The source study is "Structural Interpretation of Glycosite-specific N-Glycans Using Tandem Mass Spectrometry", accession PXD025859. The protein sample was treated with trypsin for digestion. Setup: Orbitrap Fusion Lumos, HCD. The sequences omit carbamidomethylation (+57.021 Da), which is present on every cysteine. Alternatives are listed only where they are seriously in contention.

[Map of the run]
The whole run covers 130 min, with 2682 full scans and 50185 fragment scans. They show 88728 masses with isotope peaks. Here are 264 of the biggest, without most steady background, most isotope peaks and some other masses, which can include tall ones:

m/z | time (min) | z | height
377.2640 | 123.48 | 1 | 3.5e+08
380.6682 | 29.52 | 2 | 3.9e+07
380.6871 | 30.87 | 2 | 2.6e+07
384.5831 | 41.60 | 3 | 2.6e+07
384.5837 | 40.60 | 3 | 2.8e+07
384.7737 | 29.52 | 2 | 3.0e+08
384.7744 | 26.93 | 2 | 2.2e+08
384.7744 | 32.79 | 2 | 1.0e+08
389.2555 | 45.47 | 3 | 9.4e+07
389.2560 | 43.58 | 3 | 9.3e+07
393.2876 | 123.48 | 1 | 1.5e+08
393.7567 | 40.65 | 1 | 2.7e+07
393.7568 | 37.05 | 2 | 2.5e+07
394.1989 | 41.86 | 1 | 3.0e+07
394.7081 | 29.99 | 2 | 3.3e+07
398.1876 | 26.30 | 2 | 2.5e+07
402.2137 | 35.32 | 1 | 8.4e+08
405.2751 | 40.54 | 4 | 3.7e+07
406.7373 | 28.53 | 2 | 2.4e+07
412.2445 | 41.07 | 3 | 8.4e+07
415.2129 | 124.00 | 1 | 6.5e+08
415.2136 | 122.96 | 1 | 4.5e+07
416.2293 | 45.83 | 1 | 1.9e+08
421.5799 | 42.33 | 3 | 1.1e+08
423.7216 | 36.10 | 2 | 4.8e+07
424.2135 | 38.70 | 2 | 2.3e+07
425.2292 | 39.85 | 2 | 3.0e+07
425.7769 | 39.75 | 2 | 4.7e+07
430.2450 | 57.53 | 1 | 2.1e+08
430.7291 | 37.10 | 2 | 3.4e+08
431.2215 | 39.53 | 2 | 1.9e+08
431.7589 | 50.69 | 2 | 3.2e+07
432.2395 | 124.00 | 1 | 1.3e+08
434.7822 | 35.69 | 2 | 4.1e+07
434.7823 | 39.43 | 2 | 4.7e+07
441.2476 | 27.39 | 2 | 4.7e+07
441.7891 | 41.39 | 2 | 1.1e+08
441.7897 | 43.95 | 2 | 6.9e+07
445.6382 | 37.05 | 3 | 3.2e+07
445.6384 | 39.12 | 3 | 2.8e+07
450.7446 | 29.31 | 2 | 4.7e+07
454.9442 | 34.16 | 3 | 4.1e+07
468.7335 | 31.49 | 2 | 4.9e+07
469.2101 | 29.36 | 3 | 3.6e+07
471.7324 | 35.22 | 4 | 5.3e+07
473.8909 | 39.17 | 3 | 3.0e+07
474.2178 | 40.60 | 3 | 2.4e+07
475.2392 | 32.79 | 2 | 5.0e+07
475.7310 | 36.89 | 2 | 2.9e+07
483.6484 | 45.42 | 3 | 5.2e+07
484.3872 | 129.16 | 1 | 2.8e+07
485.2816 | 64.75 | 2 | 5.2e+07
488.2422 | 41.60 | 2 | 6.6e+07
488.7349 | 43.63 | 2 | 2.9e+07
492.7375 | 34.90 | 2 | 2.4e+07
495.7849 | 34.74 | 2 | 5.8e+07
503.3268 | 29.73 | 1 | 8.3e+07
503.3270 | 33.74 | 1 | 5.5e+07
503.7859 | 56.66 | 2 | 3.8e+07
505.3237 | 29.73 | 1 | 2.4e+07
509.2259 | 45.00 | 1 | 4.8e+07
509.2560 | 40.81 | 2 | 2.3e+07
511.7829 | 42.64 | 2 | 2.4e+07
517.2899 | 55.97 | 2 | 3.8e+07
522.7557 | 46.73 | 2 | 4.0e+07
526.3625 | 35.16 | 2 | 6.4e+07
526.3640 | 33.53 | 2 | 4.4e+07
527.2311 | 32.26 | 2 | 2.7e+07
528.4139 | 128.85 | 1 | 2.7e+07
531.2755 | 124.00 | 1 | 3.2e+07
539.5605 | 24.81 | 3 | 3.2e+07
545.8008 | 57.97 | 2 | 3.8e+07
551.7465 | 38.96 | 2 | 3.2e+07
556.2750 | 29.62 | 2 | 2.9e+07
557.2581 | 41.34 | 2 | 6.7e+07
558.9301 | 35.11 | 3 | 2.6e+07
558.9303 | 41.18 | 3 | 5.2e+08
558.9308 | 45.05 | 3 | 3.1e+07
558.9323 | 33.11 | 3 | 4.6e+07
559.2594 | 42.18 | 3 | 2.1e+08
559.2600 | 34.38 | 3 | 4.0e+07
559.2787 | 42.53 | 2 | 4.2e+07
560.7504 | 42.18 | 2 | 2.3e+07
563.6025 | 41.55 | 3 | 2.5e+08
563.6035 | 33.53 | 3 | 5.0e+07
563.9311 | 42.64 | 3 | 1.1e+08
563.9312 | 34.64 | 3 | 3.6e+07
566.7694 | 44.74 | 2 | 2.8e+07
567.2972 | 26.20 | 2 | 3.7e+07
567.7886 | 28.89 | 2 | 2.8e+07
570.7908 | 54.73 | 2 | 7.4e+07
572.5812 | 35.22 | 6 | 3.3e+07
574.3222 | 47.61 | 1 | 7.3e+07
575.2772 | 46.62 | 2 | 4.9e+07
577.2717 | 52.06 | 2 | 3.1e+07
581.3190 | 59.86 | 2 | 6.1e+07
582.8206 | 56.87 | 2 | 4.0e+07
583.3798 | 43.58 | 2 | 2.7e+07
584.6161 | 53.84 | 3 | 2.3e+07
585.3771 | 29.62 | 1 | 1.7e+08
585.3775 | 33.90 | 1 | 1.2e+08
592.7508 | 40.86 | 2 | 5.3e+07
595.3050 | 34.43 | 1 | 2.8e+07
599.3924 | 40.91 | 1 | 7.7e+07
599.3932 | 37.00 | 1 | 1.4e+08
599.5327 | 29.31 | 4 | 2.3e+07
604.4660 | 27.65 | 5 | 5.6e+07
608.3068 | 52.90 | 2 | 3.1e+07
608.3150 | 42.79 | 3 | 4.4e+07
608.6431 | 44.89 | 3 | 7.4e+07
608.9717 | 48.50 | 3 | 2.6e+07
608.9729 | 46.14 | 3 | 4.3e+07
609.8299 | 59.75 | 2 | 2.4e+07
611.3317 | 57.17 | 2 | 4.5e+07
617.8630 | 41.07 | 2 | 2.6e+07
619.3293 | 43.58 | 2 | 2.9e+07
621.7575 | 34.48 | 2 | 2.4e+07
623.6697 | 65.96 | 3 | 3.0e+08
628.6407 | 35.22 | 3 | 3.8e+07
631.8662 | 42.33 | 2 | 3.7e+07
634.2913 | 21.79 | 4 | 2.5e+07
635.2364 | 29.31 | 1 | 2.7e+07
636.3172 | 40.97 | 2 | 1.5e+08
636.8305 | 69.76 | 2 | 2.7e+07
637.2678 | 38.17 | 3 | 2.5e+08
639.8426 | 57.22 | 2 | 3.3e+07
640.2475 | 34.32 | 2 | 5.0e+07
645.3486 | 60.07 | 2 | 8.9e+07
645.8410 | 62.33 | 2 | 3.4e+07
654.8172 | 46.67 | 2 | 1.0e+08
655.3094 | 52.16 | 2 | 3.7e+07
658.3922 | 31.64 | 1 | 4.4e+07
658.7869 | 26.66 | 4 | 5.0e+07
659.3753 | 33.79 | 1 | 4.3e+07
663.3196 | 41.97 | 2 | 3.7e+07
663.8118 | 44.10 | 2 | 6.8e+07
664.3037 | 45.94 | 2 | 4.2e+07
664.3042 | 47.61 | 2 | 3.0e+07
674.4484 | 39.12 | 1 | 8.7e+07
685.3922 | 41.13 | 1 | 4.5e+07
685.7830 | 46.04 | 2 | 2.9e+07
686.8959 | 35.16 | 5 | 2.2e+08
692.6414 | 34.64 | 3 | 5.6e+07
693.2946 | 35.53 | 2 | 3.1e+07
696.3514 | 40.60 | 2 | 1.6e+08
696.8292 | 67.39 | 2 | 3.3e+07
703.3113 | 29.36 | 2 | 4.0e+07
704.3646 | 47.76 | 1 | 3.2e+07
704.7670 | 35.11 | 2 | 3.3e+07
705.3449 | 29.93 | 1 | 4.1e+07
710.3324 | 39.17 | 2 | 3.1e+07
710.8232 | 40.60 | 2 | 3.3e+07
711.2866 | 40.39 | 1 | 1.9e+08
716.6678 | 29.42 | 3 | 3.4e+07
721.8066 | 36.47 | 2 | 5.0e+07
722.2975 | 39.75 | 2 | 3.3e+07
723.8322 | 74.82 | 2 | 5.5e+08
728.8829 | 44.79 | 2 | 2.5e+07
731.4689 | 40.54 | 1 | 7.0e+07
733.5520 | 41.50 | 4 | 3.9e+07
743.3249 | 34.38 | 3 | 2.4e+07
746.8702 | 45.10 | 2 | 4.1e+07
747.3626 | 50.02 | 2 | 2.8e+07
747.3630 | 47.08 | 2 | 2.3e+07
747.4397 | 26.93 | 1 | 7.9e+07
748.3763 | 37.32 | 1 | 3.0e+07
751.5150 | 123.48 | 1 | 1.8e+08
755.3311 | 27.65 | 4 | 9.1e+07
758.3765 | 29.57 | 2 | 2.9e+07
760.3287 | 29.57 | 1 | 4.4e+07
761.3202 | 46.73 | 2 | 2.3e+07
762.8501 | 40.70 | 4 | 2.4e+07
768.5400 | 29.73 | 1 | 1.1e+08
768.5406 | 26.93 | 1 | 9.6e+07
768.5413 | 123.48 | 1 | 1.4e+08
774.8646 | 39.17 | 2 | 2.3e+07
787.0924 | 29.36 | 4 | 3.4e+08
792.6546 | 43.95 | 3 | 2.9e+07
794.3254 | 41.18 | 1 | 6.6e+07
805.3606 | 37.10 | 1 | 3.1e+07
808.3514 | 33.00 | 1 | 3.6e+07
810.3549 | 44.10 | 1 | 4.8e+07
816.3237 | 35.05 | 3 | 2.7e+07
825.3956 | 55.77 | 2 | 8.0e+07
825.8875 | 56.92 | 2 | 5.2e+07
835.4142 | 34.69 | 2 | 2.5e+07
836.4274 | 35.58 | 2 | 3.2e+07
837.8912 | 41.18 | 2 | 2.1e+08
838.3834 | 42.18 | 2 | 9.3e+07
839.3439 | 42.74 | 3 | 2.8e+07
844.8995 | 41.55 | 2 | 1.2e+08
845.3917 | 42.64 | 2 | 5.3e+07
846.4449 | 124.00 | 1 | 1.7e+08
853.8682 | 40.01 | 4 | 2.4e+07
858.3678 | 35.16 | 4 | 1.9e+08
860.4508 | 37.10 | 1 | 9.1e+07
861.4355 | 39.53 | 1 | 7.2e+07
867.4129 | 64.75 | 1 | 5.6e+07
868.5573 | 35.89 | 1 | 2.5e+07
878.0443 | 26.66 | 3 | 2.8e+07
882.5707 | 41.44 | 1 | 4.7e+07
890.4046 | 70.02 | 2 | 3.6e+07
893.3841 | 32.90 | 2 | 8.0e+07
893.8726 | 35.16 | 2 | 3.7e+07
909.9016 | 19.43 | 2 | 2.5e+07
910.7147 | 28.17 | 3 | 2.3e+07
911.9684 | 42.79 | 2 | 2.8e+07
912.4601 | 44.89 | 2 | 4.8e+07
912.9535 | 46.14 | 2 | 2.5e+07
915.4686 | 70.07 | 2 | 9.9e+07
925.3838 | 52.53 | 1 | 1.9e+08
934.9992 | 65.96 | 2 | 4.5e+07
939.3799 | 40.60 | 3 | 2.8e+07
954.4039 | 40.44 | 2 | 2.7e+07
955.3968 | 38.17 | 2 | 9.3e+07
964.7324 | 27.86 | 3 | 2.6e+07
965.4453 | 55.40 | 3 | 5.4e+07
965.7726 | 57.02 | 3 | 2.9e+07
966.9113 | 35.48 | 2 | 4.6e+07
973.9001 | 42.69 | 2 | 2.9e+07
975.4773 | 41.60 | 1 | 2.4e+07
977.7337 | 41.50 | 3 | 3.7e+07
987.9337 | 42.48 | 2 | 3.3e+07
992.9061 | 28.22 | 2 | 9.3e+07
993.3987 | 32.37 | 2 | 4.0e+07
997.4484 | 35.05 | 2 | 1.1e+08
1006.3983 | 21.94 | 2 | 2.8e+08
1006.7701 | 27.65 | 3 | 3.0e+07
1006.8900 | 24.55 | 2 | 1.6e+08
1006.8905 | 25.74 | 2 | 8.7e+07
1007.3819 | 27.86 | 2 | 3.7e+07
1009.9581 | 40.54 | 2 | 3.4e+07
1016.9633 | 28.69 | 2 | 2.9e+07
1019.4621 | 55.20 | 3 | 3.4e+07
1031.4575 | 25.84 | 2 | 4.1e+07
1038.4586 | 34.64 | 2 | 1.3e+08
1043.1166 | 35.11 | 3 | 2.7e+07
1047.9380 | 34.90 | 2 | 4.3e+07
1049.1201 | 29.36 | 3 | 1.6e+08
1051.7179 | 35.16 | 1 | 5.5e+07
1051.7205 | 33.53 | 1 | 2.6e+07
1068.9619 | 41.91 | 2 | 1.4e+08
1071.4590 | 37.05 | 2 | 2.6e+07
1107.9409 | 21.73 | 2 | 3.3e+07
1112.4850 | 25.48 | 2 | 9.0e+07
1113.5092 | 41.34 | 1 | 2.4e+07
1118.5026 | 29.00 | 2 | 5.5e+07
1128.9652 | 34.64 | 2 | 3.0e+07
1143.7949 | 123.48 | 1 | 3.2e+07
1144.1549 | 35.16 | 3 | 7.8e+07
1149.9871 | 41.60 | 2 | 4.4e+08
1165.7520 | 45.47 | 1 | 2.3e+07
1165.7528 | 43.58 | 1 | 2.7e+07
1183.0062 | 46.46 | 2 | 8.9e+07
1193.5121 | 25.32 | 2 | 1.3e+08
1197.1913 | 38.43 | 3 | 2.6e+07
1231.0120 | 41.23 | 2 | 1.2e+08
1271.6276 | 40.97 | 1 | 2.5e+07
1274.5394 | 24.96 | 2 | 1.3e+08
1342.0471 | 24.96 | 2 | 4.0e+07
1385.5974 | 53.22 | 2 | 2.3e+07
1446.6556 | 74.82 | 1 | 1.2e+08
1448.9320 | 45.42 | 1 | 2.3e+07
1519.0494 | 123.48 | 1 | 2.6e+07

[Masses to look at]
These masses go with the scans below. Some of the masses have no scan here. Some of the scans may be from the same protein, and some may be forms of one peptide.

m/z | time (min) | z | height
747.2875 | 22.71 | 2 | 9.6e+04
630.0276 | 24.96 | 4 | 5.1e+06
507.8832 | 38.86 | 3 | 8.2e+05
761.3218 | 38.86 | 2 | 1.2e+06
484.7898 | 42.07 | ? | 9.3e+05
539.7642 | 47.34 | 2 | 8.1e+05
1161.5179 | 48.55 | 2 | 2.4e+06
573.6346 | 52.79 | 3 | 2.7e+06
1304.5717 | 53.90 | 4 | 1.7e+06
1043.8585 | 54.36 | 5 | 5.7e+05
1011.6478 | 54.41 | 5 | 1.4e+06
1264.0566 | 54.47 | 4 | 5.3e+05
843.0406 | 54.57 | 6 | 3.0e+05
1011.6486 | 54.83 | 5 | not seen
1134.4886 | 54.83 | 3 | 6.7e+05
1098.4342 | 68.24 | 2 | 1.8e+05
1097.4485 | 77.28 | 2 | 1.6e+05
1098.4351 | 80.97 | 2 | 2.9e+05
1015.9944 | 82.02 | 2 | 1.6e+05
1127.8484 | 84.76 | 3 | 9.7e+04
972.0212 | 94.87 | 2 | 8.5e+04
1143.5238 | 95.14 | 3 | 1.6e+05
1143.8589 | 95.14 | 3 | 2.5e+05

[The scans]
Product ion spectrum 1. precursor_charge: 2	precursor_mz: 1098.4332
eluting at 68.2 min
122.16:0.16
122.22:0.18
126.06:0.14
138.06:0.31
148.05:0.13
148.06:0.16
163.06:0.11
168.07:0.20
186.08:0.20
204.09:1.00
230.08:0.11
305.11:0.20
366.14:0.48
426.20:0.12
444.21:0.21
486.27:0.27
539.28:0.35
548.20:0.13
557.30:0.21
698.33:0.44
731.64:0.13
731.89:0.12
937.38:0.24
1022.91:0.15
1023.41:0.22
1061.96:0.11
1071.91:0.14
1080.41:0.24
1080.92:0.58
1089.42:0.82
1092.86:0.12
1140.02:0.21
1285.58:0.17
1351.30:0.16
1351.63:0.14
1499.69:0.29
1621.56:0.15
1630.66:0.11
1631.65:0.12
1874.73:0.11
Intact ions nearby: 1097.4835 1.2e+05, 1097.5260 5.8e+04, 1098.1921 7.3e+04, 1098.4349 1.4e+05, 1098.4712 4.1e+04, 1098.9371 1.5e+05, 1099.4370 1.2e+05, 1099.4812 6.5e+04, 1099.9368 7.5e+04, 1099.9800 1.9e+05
Proposed peptide: DNLTLWTSDQQ[Deamidated]DDDGGEGN[Deamidated]N
Match confidence: 25%
Competing matches: DNLTLWTSDQQ[Deamidated]DDDGGEGNN[Deamidated] - 20%; DNLTLWTSDQ[Deamidated]QDDDGGEGN[Deamidated]N - 20%; DNLTLWTSDQ[Deamidated]QDDDGGEGNN[Deamidated] - 15%
Positional isomers that this scan does not fully resolve.
Interpreted peaks (best match): 230.08 [b2]; 305.11 [y3]; 426.20 [b4-H2O]; 444.21 [b4]; 539.28 [b5-H2O]; 548.20 [y6]; 557.30 [b5]; 1089.42 [precursor-H2O++]; 1285.58 [b11-H2O]; 1621.56 [y15-H2O]; 1630.66 [b14-H2O]; 1631.65 [b14-NH3]; 1874.73 [b17-NH3]

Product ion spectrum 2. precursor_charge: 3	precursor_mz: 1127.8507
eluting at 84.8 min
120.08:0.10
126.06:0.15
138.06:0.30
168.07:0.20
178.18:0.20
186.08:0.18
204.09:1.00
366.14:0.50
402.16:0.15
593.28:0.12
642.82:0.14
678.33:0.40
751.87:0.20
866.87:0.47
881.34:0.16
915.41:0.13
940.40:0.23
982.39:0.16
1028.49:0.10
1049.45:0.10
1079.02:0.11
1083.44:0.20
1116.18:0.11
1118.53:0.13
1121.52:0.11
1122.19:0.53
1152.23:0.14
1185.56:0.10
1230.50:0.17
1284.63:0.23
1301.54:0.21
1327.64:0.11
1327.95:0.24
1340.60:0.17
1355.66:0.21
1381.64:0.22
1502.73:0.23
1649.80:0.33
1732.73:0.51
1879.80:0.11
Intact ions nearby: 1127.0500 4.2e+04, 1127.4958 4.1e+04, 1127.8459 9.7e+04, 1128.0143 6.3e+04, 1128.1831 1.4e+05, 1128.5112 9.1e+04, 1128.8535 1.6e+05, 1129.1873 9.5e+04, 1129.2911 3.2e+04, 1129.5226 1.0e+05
Proposed peptide: TFIGHESDINAVAFFPNGYAFTTGSDDATCR
Match confidence: 90%
Interpreted peaks: 120.08 [imm. F]; 593.28 [b11++]; 642.82 [b12++]; 678.33 [b13++]; 751.87 [b14++]; 866.87 [y16++]; 881.34 [y8]; 940.40 [y17++]; 982.39 [y9]; 1049.45 [y19++]; 1083.44 [y10]; 1185.56 [b11]; 1230.50 [y11]; 1284.63 [b12]; 1301.54 [y12]; 1355.66 [b13]; 1502.73 [b14]; 1649.80 [b15]; 1732.73 [y16]; 1879.80 [y17]

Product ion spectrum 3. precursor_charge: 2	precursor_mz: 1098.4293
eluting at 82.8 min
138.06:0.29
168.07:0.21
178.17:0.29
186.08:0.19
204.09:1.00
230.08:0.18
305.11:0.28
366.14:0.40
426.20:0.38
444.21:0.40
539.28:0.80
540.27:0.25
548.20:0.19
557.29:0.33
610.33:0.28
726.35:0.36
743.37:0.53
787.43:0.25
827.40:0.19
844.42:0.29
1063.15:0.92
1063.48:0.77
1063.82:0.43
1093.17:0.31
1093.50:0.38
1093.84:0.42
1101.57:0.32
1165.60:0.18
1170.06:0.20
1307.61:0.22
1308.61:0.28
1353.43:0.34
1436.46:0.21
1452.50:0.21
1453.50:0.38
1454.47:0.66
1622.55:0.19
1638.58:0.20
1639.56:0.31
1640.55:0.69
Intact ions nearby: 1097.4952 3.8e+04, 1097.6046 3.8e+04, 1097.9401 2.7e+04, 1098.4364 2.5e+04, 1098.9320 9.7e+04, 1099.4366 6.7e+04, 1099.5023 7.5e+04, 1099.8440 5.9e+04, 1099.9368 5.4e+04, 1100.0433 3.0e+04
Proposed peptide: DNLTLWTSDQQ[Deamidated]DDDGGEGN[Deamidated]N
Match confidence: 25%
Competing matches: DNLTLWTSDQ[Deamidated]QDDDGGEGN[Deamidated]N - 25%; DNLTLWTSDQQ[Deamidated]DDDGGEGNN[Deamidated] - 20%; DNLTLWTSDQ[Deamidated]QDDDGGEGNN[Deamidated] - 15%
Positional isomers that this scan does not fully resolve.
Interpreted peaks (best match): 230.08 [b2]; 305.11 [y3]; 426.20 [b4-H2O]; 444.21 [b4]; 539.28 [b5-H2O]; 540.27 [b5-NH3]; 548.20 [y6]; 557.29 [b5]; 726.35 [b6-NH3]; 743.37 [b6]; 827.40 [b7-NH3]; 844.42 [b7]; 1436.46 [y14-NH3]; 1453.50 [y14]; 1622.55 [y15-NH3]; 1639.56 [y15]

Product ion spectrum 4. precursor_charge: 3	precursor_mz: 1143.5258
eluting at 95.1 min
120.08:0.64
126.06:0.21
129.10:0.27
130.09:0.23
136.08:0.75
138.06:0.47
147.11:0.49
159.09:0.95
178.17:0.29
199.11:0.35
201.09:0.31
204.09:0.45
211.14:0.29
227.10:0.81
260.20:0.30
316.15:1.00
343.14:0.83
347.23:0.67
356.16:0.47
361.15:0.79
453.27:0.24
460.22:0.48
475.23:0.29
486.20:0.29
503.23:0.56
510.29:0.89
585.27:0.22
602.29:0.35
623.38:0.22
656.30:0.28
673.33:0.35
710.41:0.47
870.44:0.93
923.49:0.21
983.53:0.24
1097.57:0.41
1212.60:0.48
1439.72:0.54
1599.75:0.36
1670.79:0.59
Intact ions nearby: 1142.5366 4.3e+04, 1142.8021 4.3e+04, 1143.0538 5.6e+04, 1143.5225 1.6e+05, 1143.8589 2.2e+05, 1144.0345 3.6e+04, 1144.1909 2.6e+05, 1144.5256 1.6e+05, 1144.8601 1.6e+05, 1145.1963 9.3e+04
Proposed peptide: SSWVMTCAYAPSGNFVACGGLDNICSIYSLK
Match confidence: 99%
Interpreted peaks: 120.08 [imm. F]; 129.10 [y1-H2O]; 130.09 [y1-NH3]; 136.08 [imm. Y]; 147.11 [y1]; 159.09 [imm. W]; 260.20 [y2]; 343.14 [b3-H2O]; 347.23 [y3]; 356.16 [int PSGN]; 361.15 [b3]; 460.22 [b4]; 503.23 [int PSGNF]; 510.29 [y4]; 602.29 [int PSGNFV]; 623.38 [y5]; 710.41 [y6]; 870.44 [y7]; 983.53 [y8]; 1097.57 [y9]; 1212.60 [y10]; 1439.72 [y13]; 1599.75 [y14]; 1670.79 [y15]

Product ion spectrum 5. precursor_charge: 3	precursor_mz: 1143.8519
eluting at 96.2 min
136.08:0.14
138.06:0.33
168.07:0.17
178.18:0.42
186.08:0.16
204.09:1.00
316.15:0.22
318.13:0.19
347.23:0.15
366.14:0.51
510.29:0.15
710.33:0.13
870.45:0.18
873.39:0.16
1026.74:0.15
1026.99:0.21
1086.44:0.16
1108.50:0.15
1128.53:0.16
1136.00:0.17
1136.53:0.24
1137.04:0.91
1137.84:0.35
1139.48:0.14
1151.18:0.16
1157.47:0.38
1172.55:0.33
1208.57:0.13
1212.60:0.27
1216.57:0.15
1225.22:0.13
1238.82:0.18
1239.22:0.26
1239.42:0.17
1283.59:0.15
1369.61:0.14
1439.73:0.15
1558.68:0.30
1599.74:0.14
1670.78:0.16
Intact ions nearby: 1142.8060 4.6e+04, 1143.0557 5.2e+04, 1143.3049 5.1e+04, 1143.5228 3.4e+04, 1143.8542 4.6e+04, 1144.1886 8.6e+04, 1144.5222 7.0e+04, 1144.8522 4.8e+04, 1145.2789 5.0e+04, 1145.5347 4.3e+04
Against scan 4, the neutral mass is about 0.98 Da heavier. The peaks in common include that scan's y3, y4, y7, y10, y13, y14 and y15.
Proposed peptide: SSWVMTCAYAPSGN[Deamidated]FVACGGLDNICSIYSLK
Match confidence: 80%
Interpreted peaks: 136.08 [imm. Y]; 347.23 [y3]; 510.29 [y4]; 870.45 [y7]; 1086.44 [b9]; 1128.53 [y21-NH3++]; 1137.04 [y21++]; 1137.84 [precursor-H2O+++]; 1139.48 [b10-H2O]; 1157.47 [b10]; 1172.55 [y22++]; 1212.60 [y10]; 1369.61 [y25++]; 1439.73 [y13]; 1599.74 [y14]; 1670.78 [y15]

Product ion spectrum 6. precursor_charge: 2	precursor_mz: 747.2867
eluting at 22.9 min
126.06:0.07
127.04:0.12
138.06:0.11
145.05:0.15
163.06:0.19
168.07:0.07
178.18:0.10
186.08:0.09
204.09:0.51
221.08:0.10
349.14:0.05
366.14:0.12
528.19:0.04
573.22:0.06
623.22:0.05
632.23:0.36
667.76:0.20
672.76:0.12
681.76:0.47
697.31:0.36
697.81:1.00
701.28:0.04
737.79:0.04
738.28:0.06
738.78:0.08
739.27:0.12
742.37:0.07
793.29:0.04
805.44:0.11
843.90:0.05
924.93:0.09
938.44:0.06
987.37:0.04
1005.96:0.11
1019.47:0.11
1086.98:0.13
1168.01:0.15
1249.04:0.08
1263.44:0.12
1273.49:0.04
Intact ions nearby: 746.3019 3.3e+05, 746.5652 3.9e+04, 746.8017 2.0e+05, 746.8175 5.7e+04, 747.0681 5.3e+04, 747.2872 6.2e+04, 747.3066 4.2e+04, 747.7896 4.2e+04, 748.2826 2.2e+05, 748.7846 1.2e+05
Proposed peptide: SNEQNQEEDAQSD
Match confidence: 60%
Interpreted peaks: 221.08 [y2]; 349.14 [y3]; 573.22 [b5]; 701.28 [b6]; 738.28 [precursor-H2O++]; 738.78 [precursor-NH3++]; 739.27 [precursor-NH3++ isotope]; 793.29 [y7]; 1273.49 [b11]

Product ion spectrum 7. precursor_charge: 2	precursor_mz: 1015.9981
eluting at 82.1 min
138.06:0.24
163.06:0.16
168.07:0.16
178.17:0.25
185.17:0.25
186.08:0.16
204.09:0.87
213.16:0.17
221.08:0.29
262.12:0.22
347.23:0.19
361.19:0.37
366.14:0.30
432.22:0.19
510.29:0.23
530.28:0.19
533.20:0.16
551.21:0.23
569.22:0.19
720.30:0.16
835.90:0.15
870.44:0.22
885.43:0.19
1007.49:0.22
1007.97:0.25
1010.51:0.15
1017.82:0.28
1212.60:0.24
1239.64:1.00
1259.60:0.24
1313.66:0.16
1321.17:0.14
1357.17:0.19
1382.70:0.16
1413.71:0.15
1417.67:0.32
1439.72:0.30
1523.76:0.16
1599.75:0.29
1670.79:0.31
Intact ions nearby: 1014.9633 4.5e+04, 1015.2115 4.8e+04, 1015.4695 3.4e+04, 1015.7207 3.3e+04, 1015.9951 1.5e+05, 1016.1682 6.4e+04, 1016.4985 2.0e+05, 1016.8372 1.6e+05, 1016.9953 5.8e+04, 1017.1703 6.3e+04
Relative to scan 4, this peptide measures about 1397.57 Da lighter. The peaks in common include scan 4's y3, y4, y7, y10, y13, y14 and y15.
Proposed peptide: NFVACGGLDNICSIYSLK
Match confidence: 99%
Interpreted peaks: 262.12 [b2]; 347.23 [y3]; 361.19 [b3]; 432.22 [b4]; 510.29 [y4]; 835.90 [y15++]; 870.44 [y7]; 885.43 [y16++]; 1212.60 [y10]; 1382.70 [y12]; 1439.72 [y13]; 1599.75 [y14]; 1670.79 [y15]

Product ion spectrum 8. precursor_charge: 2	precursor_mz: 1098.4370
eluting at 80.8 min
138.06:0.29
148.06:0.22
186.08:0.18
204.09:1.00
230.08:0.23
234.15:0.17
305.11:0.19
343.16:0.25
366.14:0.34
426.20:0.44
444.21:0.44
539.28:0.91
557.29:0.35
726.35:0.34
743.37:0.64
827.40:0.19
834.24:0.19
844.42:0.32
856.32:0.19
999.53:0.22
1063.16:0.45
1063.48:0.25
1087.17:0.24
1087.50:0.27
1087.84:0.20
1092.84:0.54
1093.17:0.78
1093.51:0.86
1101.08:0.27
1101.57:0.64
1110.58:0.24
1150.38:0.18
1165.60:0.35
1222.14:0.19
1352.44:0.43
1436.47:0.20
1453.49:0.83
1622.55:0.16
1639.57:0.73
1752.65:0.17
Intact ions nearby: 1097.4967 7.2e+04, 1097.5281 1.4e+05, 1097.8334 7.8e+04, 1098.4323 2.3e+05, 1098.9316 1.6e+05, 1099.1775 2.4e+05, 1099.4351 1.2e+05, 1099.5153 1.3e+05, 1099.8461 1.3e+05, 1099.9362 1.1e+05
Proposed peptide: DNLTLWTSDQQ[Deamidated]DDDGGEGNN[Deamidated]
Match confidence: 30%
Competing matches: DNLTLWTSDQQ[Deamidated]DDDGGEGN[Deamidated]N - 20%; DNLTLWTSDQ[Deamidated]QDDDGGEGNN[Deamidated] - 20%; DNLTLWTSDQ[Deamidated]QDDDGGEGN[Deamidated]N - 15%
Positional isomers that this scan does not fully resolve.
Interpreted peaks (best match): 230.08 [b2]; 305.11 [y3]; 343.16 [b3]; 426.20 [b4-H2O]; 444.21 [b4]; 539.28 [b5-H2O]; 557.29 [b5]; 726.35 [b6-NH3]; 743.37 [b6]; 827.40 [b7-NH3]; 844.42 [b7]; 1150.38 [y11]; 1352.44 [y13]; 1436.47 [y14-NH3]; 1453.49 [y14]; 1622.55 [y15-NH3]; 1639.57 [y15]; 1752.65 [y16]

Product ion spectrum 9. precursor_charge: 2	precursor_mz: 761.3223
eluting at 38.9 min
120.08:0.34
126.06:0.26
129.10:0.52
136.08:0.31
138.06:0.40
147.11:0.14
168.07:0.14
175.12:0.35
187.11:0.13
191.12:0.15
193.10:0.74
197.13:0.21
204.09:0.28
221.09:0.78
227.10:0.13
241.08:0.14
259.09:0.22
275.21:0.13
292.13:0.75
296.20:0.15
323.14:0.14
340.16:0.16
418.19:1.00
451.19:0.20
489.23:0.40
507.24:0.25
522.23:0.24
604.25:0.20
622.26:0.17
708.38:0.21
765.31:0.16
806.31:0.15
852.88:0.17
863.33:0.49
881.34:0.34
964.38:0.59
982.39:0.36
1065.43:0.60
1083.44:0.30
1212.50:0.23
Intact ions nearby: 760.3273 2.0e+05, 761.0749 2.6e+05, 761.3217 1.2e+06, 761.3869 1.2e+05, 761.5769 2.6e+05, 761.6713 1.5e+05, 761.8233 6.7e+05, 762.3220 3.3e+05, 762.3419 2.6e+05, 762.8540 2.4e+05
Against scan 2, the neutral mass is about 1859.90 Da lighter. Recurring here: scan 2's y8, y9 and y10.
Proposed peptide: GYAFTTGSDDATCR
Match confidence: 99%
Interpreted peaks: 120.08 [imm. F]; 136.08 [imm. Y]; 175.12 [y1]; 193.10 [a2]; 221.09 [b2]; 292.13 [b3]; 418.19 [y3-H2O]; 489.23 [y4-H2O]; 507.24 [y4]; 522.23 [b5-H2O]; 604.25 [y5-H2O]; 622.26 [y5]; 806.31 [y7-H2O]; 863.33 [y8-H2O]; 881.34 [y8]; 964.38 [y9-H2O]; 982.39 [y9]; 1065.43 [y10-H2O]; 1083.44 [y10]; 1212.50 [y11-H2O]

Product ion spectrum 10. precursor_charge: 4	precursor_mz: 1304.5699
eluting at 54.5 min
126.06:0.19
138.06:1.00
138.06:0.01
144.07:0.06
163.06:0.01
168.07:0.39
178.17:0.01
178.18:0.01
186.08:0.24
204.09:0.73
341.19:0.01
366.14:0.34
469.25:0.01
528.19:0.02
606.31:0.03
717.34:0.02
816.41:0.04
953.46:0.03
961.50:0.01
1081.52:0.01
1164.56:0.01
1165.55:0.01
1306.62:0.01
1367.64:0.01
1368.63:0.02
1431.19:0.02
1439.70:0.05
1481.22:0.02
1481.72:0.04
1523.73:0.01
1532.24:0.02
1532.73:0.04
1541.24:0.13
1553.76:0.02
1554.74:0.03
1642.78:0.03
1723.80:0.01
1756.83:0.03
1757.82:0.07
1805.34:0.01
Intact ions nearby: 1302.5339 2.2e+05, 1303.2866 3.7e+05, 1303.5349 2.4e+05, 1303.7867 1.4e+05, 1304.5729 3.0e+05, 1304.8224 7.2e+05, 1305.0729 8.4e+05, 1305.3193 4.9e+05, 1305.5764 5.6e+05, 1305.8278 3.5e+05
Proposed peptide: VFFGEHVHGATIN[Glycan:HexNAc6Hex6Fuc1]FTMENQIHQHGK
Match confidence: 90%
Interpreted peaks: 138.06 [oxonium HexNAc fragment]; 144.07 [oxonium HexNAc fragment]; 168.07 [oxonium HexNAc-2H2O]; 186.08 [oxonium HexNAc-H2O]; 204.09 [oxonium HexNAc]; 341.19 [y3]; 366.14 [oxonium HexHexNAc]; 469.25 [y4]; 528.19 [oxonium Hex2HexNAc]; 606.31 [y5]; 717.34 [b6]; 816.41 [b7]; 953.46 [b8]; 961.50 [y8]; 1081.52 [b10]; 1164.56 [b11-H2O]; 1439.70 [Y0++]; 1541.24 [Y1++]; 1642.78 [Y2++]; 1723.80 [Y3++]

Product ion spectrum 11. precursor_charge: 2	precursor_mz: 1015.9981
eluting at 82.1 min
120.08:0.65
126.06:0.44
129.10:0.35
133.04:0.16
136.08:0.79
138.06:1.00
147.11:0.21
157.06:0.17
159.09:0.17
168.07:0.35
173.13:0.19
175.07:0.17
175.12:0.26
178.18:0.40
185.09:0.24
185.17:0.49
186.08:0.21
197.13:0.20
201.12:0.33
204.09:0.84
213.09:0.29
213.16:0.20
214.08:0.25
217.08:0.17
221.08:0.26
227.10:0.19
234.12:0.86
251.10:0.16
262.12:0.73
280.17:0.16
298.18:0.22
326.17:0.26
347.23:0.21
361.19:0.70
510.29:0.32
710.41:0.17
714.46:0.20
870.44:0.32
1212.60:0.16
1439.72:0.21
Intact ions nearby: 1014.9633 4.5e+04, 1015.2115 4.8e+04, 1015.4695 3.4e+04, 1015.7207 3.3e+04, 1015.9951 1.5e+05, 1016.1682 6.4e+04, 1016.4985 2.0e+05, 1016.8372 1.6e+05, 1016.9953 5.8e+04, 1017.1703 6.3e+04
The same precursor as scan 7 and at about the same time. Recurring here: scan 7's b2, b3, y3, y4, y7, y10 and y13.
Proposed peptide: NFVACGGLDNICSIYSLK
Match confidence: 99%
Interpreted peaks: 120.08 [imm. F]; 129.10 [y1-H2O]; 133.04 [imm. C(cam)]; 136.08 [imm. Y]; 147.11 [y1]; 234.12 [a2]; 262.12 [b2]; 347.23 [y3]; 361.19 [b3]; 510.29 [y4]; 710.41 [y6]; 870.44 [y7]; 1212.60 [y10]; 1439.72 [y13]

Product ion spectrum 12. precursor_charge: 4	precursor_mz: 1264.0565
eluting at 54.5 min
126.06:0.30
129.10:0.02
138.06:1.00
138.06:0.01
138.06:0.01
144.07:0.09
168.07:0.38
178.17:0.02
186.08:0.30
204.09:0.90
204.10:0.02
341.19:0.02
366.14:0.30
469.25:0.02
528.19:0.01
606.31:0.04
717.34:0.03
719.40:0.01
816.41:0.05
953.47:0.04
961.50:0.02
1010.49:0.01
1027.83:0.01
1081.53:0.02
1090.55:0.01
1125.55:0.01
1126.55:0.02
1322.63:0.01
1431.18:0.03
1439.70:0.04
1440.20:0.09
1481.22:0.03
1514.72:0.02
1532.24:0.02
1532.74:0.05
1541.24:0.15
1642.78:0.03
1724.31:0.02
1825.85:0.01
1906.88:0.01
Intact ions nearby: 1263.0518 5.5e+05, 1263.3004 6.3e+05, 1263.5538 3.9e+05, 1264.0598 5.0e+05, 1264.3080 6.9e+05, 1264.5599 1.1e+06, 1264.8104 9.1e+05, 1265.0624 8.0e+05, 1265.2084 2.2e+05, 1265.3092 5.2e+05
Proposed peptide: VFFGEHVHGATINFTMENQIHQHGK plus an N-glycan near 2175 Da; its composition is open
Match confidence: 90%
Interpreted peaks: 129.10 [y1-H2O]; 138.06 [oxonium HexNAc fragment]; 144.07 [oxonium HexNAc fragment]; 168.07 [oxonium HexNAc-2H2O]; 186.08 [oxonium HexNAc-H2O]; 204.09 [oxonium HexNAc]; 341.19 [y3]; 366.14 [oxonium HexHexNAc]; 469.25 [y4]; 528.19 [oxonium Hex2HexNAc]; 606.31 [y5]; 717.34 [b6]; 719.40 [y6]; 816.41 [b7]; 953.47 [b8]; 961.50 [y8]; 1010.49 [b9]; 1027.83 [Y1+++]; 1081.53 [b10]; 1090.55 [y9]; 1322.63 [y11]; 1439.70 [Y0++]; 1440.20 [Y0++ isotope]; 1541.24 [Y1++]; 1642.78 [Y2++]

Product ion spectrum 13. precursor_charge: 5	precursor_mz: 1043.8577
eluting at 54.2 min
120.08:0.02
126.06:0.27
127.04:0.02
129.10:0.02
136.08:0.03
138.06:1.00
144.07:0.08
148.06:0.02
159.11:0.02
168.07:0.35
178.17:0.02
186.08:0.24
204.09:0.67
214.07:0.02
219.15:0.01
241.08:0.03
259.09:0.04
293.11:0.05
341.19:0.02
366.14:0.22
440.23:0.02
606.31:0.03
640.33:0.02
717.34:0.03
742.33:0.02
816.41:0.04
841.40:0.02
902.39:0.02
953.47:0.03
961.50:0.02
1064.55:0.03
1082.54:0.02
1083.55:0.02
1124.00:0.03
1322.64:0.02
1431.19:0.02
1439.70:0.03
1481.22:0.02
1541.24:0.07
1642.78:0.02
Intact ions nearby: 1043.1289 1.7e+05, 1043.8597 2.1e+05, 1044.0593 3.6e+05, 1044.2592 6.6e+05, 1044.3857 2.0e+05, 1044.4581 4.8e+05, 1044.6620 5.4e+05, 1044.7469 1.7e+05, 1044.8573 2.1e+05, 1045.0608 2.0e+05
Proposed peptide: VFFGEHVHGATINFTMENQIHQHGK plus an N-glycan near 2337 Da; its composition is open
Match confidence: 90%
Interpreted peaks: 120.08 [imm. F]; 129.10 [y1-H2O]; 138.06 [oxonium HexNAc fragment]; 144.07 [oxonium HexNAc fragment]; 168.07 [oxonium HexNAc-2H2O]; 186.08 [oxonium HexNAc-H2O]; 204.09 [oxonium HexNAc]; 219.15 [a2]; 341.19 [y3]; 366.14 [oxonium HexHexNAc]; 606.31 [y5]; 717.34 [b6]; 816.41 [b7]; 953.47 [b8]; 961.50 [y8]; 1322.64 [y11]; 1439.70 [Y0++]; 1541.24 [Y1++]; 1642.78 [Y2++]

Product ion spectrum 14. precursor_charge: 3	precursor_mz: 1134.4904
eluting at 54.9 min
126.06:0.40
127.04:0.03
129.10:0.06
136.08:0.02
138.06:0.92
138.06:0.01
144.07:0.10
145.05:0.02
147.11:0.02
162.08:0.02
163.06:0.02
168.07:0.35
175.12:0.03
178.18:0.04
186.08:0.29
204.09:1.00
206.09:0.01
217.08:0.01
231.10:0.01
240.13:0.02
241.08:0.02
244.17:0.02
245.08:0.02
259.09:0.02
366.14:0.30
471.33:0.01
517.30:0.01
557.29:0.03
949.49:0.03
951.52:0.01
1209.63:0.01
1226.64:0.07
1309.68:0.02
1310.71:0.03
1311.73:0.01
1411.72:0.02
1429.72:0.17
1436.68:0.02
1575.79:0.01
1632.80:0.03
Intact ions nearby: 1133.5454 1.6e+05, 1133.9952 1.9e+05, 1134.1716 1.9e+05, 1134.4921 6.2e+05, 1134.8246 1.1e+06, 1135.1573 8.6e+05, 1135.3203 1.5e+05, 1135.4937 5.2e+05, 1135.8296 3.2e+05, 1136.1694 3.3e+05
Proposed peptide: FIN[Glycan:HexNAc6Hex5Fuc1]STFLEQK
Match confidence: 90%
Interpreted peaks: 129.10 [y1-H2O]; 138.06 [oxonium HexNAc fragment]; 144.07 [oxonium HexNAc fragment]; 147.11 [y1]; 168.07 [oxonium HexNAc-2H2O]; 186.08 [oxonium HexNAc-H2O]; 204.09 [oxonium HexNAc]; 366.14 [oxonium HexHexNAc]; 517.30 [y4]; 1226.64 [Y0]; 1429.72 [Y1]; 1575.79 [Y1+Fuc]; 1632.80 [Y2]

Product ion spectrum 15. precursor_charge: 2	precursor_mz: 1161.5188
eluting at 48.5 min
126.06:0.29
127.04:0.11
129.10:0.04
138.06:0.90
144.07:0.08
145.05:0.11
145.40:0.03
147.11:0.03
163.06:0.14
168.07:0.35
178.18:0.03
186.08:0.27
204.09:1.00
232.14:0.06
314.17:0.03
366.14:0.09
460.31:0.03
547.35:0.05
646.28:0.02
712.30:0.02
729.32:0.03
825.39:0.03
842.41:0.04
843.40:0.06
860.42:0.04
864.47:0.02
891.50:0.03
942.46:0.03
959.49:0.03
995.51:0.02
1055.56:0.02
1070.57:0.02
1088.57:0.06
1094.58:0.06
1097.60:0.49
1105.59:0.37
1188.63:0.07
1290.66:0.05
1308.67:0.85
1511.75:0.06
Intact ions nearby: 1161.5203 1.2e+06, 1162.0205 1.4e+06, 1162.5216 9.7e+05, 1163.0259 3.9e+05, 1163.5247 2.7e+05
Proposed peptide: VDVMN[Glycan:HexNAc2Hex5]STLVK
Match confidence: 90%
Interpreted peaks: 129.10 [y1-H2O]; 138.06 [oxonium HexNAc fragment]; 144.07 [oxonium HexNAc fragment]; 147.11 [y1]; 168.07 [oxonium HexNAc-2H2O]; 186.08 [oxonium HexNAc-H2O]; 204.09 [oxonium HexNAc]; 314.17 [b3]; 366.14 [oxonium HexHexNAc]; 460.31 [y4]; 547.35 [y5]; 646.28 [b6]; 729.32 [b7-H2O]; 842.41 [b8-H2O]; 843.40 [b8-NH3]; 860.42 [b8]; 891.50 [y8]; 942.46 [b9-NH3]; 959.49 [b9]; 1105.59 [Y0]; 1308.67 [Y1]; 1511.75 [Y2]

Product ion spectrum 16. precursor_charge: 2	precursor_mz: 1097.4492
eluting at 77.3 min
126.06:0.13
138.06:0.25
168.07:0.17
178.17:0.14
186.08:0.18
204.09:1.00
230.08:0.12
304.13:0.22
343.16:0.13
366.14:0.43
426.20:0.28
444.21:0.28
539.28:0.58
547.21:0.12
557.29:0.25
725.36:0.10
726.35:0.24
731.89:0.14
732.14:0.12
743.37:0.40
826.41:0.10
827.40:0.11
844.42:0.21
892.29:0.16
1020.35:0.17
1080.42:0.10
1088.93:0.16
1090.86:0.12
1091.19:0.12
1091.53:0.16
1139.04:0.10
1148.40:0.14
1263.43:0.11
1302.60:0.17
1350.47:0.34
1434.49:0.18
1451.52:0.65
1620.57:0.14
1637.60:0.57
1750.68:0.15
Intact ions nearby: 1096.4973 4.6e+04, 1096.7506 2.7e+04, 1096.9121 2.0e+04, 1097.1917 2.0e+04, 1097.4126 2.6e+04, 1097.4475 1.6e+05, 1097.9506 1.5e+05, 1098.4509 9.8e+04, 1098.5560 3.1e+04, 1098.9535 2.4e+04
Proposed peptide: DNLTLWTSDQQDDDGGEGNN
Match confidence: 99%
Interpreted peaks: 230.08 [b2]; 304.13 [y3]; 343.16 [b3]; 426.20 [b4-H2O]; 444.21 [b4]; 539.28 [b5-H2O]; 547.21 [y6]; 557.29 [b5]; 725.36 [b6-H2O]; 726.35 [b6-NH3]; 743.37 [b6]; 826.41 [b7-H2O]; 827.40 [b7-NH3]; 844.42 [b7]; 892.29 [y9]; 1020.35 [y10]; 1088.93 [precursor-NH3++]; 1148.40 [y11]; 1263.43 [y12]; 1302.60 [b11]; 1350.47 [y13]; 1434.49 [y14-NH3]; 1451.52 [y14]; 1620.57 [y15-NH3]; 1637.60 [y15]; 1750.68 [y16]

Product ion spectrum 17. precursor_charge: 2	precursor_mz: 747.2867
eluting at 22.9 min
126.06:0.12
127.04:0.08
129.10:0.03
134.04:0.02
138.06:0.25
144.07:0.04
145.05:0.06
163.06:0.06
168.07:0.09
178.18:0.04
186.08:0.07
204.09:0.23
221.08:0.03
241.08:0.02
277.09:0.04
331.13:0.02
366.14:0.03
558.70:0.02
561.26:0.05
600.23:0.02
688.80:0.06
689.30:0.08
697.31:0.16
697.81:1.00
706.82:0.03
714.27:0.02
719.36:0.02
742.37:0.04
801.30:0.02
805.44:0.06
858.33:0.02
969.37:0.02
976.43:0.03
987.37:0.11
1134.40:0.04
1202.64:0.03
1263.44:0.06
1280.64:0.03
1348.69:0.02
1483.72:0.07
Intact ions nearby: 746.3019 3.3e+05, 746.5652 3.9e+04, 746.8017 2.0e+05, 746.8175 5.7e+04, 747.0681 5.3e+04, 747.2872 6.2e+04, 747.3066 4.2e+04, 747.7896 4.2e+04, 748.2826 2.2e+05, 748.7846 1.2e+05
Proposed peptide: SNEQNQEEDAQSD
Match confidence: 45%
Interpreted peaks: 134.04 [y1]; 221.08 [y2]; 331.13 [b3]

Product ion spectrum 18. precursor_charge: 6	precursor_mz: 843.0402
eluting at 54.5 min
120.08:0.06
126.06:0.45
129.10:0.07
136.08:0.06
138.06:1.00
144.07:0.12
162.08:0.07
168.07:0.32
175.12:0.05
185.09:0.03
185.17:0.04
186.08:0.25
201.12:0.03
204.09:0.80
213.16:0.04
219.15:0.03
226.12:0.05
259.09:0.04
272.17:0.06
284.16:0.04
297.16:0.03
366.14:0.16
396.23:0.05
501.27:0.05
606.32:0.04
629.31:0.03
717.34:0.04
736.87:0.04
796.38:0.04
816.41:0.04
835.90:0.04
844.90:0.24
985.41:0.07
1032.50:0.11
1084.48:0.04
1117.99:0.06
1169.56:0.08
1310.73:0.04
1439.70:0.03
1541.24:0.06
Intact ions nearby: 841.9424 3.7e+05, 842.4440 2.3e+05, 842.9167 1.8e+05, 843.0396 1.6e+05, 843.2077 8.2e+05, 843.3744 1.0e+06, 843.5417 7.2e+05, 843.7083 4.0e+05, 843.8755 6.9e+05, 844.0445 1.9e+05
Proposed peptide: not identified

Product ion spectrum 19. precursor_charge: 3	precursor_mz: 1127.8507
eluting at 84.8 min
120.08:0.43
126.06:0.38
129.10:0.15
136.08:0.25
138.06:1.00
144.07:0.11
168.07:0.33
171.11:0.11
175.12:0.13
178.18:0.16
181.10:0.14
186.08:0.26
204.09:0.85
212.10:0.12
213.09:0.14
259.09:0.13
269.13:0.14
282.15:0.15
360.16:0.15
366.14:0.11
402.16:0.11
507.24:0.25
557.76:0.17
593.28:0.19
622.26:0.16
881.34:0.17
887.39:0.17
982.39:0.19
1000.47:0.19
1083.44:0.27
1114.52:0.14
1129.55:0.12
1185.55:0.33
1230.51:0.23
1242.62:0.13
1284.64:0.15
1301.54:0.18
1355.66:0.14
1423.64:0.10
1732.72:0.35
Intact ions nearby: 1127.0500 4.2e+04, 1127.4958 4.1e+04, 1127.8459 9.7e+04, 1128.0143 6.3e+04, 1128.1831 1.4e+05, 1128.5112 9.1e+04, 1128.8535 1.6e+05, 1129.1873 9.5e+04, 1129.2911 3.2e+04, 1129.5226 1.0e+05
The same precursor as scan 2 and at about the same time. The peaks in common include that scan's b12, b13, y8, y9, y10, y11, y12 and y16.
Proposed peptide: TFIGHESDINAVAFFPNGYAFTTGSDDATCR
Match confidence: 99%
Interpreted peaks: 120.08 [imm. F]; 136.08 [imm. Y]; 171.11 [int IG]; 175.12 [y1]; 212.10 [int PN]; 269.13 [int PNG]; 507.24 [y4]; 557.76 [b10++]; 593.28 [b11++]; 622.26 [y5]; 881.34 [y8]; 887.39 [b8]; 982.39 [y9]; 1000.47 [b9]; 1083.44 [y10]; 1114.52 [b10]; 1185.55 [b11]; 1230.51 [y11]; 1284.64 [b12]; 1301.54 [y12]; 1355.66 [b13]; 1732.72 [y16]

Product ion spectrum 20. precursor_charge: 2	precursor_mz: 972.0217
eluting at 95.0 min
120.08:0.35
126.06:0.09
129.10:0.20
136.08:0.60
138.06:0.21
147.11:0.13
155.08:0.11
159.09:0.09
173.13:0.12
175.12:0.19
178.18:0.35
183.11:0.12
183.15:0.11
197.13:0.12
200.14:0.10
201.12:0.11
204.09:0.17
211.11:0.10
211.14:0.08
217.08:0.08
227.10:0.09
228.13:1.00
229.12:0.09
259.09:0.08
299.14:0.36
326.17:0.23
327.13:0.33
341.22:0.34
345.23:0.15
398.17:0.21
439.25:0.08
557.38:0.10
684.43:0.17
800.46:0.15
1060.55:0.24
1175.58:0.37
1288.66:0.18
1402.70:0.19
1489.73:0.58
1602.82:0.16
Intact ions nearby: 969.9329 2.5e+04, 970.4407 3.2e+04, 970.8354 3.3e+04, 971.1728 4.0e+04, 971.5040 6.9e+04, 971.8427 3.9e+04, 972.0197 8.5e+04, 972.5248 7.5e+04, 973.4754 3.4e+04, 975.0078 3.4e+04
Proposed peptide: LNIISNLDCVN[Deamidated]EVIGIR
Match confidence: 25%
Interpreted peaks: 173.13 [int IS-CO]; 175.12 [y1]; 183.11 [int IS-H2O]; 200.14 [a2]; 201.12 [int IS]; 211.11 [b2-NH3]; 228.13 [b2]; 229.12 [int LD]; 341.22 [b3]; 345.23 [y3]; 557.38 [y5]; 1060.55 [y9]; 1175.58 [y10]; 1288.66 [y11]; 1402.70 [y12]; 1489.73 [y13]; 1602.82 [y14]

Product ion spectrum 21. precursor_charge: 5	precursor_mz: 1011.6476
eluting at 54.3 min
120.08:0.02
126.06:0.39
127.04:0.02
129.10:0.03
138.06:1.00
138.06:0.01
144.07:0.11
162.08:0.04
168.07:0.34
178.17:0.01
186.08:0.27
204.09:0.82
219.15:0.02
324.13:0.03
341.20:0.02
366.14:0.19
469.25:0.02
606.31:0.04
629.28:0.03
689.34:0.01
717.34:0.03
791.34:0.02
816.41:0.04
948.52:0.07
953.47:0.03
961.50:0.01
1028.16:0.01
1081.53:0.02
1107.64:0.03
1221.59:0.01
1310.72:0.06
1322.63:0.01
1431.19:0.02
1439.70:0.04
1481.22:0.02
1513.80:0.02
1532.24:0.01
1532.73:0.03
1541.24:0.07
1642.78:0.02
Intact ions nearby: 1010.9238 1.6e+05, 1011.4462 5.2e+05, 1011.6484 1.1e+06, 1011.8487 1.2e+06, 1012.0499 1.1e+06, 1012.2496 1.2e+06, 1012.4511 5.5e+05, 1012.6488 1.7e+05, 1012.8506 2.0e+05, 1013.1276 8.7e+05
Proposed peptide: VFFGEHVHGATINFTMENQIHQHGK, glycosylated (about 2175 Da of glycan, composition uncertain), taking the precursor as the M+1 isotope peak
Match confidence: 90%
Interpreted peaks: 120.08 [imm. F]; 129.10 [y1-H2O]; 138.06 [oxonium HexNAc fragment]; 144.07 [oxonium HexNAc fragment]; 168.07 [oxonium HexNAc-2H2O]; 186.08 [oxonium HexNAc-H2O]; 204.09 [oxonium HexNAc]; 219.15 [a2]; 324.13 [int GEH]; 341.20 [y3]; 366.14 [oxonium HexHexNAc]; 469.25 [y4]; 606.31 [y5]; 689.34 [a6]; 717.34 [b6]; 816.41 [b7]; 953.47 [b8]; 961.50 [y8]; 1081.53 [b10]; 1221.59 [y10]; 1322.63 [y11]; 1439.70 [Y0++]; 1541.24 [Y1++]; 1642.78 [Y2++]

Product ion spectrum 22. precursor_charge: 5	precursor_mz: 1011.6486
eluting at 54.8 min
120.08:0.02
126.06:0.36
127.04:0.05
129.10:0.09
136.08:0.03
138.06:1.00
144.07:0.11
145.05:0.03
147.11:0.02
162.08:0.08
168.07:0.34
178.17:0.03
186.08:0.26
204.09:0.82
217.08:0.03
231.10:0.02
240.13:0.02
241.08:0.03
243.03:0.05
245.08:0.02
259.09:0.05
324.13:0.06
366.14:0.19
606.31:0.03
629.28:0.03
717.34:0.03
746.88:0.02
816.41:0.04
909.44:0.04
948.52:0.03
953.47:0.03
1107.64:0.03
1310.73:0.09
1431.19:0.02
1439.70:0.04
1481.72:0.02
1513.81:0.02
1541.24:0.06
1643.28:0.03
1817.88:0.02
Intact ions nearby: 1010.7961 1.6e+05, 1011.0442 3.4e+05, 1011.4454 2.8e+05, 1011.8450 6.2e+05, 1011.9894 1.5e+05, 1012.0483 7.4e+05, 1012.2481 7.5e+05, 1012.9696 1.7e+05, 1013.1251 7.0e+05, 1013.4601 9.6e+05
Proposed peptide: VFFGEHVHGATINFTMENQIHQHGK, glycosylated (about 2175 Da of glycan, composition uncertain), taking the precursor as the M+1 isotope peak
Match confidence: 90%
Interpreted peaks: 120.08 [imm. F]; 129.10 [y1-H2O]; 138.06 [oxonium HexNAc fragment]; 144.07 [oxonium HexNAc fragment]; 147.11 [y1]; 168.07 [oxonium HexNAc-2H2O]; 186.08 [oxonium HexNAc-H2O]; 204.09 [oxonium HexNAc]; 324.13 [int GEH]; 366.14 [oxonium HexHexNAc]; 606.31 [y5]; 717.34 [b6]; 816.41 [b7]; 953.47 [b8]; 1439.70 [Y0++]; 1541.24 [Y1++]

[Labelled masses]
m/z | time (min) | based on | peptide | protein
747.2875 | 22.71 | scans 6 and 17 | SNEQNQEEDAQSD (uncertain) | Sv2b, if the peptide is right
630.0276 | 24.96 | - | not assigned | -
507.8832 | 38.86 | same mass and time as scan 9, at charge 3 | GYAFTTGSDDATCR | Gnb2
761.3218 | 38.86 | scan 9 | GYAFTTGSDDATCR | Gnb2
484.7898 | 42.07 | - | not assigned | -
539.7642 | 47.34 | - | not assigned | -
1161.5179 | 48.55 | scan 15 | VDVMN[Glycan:HexNAc2Hex5]STLVK | Chl1
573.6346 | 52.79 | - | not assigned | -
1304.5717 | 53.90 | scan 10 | VFFGEHVHGATIN[Glycan:HexNAc6Hex6Fuc1]FTMENQIHQHGK | Sv2b
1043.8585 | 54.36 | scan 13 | VFFGEHVHGATINFTMENQIHQHGK plus an N-glycan near 2337 Da; its composition is open | Sv2b
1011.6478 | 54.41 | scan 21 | VFFGEHVHGATINFTMENQIHQHGK, glycosylated (about 2175 Da of glycan, composition uncertain), taking the precursor as the M+1 isotope peak | Sv2b
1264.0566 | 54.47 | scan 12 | VFFGEHVHGATINFTMENQIHQHGK carrying about 2175 Da of N-glycan of unsettled composition | Sv2b
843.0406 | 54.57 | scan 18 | not assigned | -
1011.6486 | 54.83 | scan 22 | VFFGEHVHGATINFTMENQIHQHGK plus an N-glycan near 2175 Da; its composition is open, taking the precursor as the M+1 isotope peak | Sv2b
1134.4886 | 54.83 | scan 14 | FIN[Glycan:HexNAc6Hex5Fuc1]STFLEQK | Sv2b
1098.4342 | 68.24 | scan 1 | DNLTLWTSDQQ[Deamidated]DDDGGEGN[Deamidated]N (site uncertain) | Ywhag
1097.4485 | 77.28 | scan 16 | DNLTLWTSDQQDDDGGEGNN | Ywhag
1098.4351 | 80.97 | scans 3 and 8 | DNLTLWTSDQQ[Deamidated]DDDGGEGNN[Deamidated] (site uncertain) | Ywhag
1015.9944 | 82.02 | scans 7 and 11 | NFVACGGLDNICSIYSLK | Gnb2
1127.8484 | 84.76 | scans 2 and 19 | TFIGHESDINAVAFFPNGYAFTTGSDDATCR | Gnb2
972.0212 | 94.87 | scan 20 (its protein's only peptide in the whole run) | LNIISNLDCVN[Deamidated]EVIGIR (only a guess) | Ppp2r1a (or a close relative), if the peptide is right (rests on one peptide)
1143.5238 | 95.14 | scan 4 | SSWVMTCAYAPSGNFVACGGLDNICSIYSLK | Gnb2
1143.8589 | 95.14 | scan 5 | SSWVMTCAYAPSGN[Deamidated]FVACGGLDNICSIYSLK (uncertain) | Gnb2, if the peptide is right

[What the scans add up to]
- Scans 2, 4, 7, 9, 11 and 19: 4 peptides of Guanine nucleotide-binding protein G(I)/G(S)/G(T) subunit beta-2 (Gnb2, P62880). These scans cover residues 97-127 and 221-251 of its 340 residues. Scan 5 may belong here too.
- Scans 10, 12, 13, 14, 21 and 22: 2 peptides of Synaptic vesicle glycoprotein 2B (Sv2b, Q8BG39). These scans cover residues 429-453 and 514-523 of its 683 residues. Scans 6 and 17 may belong here too.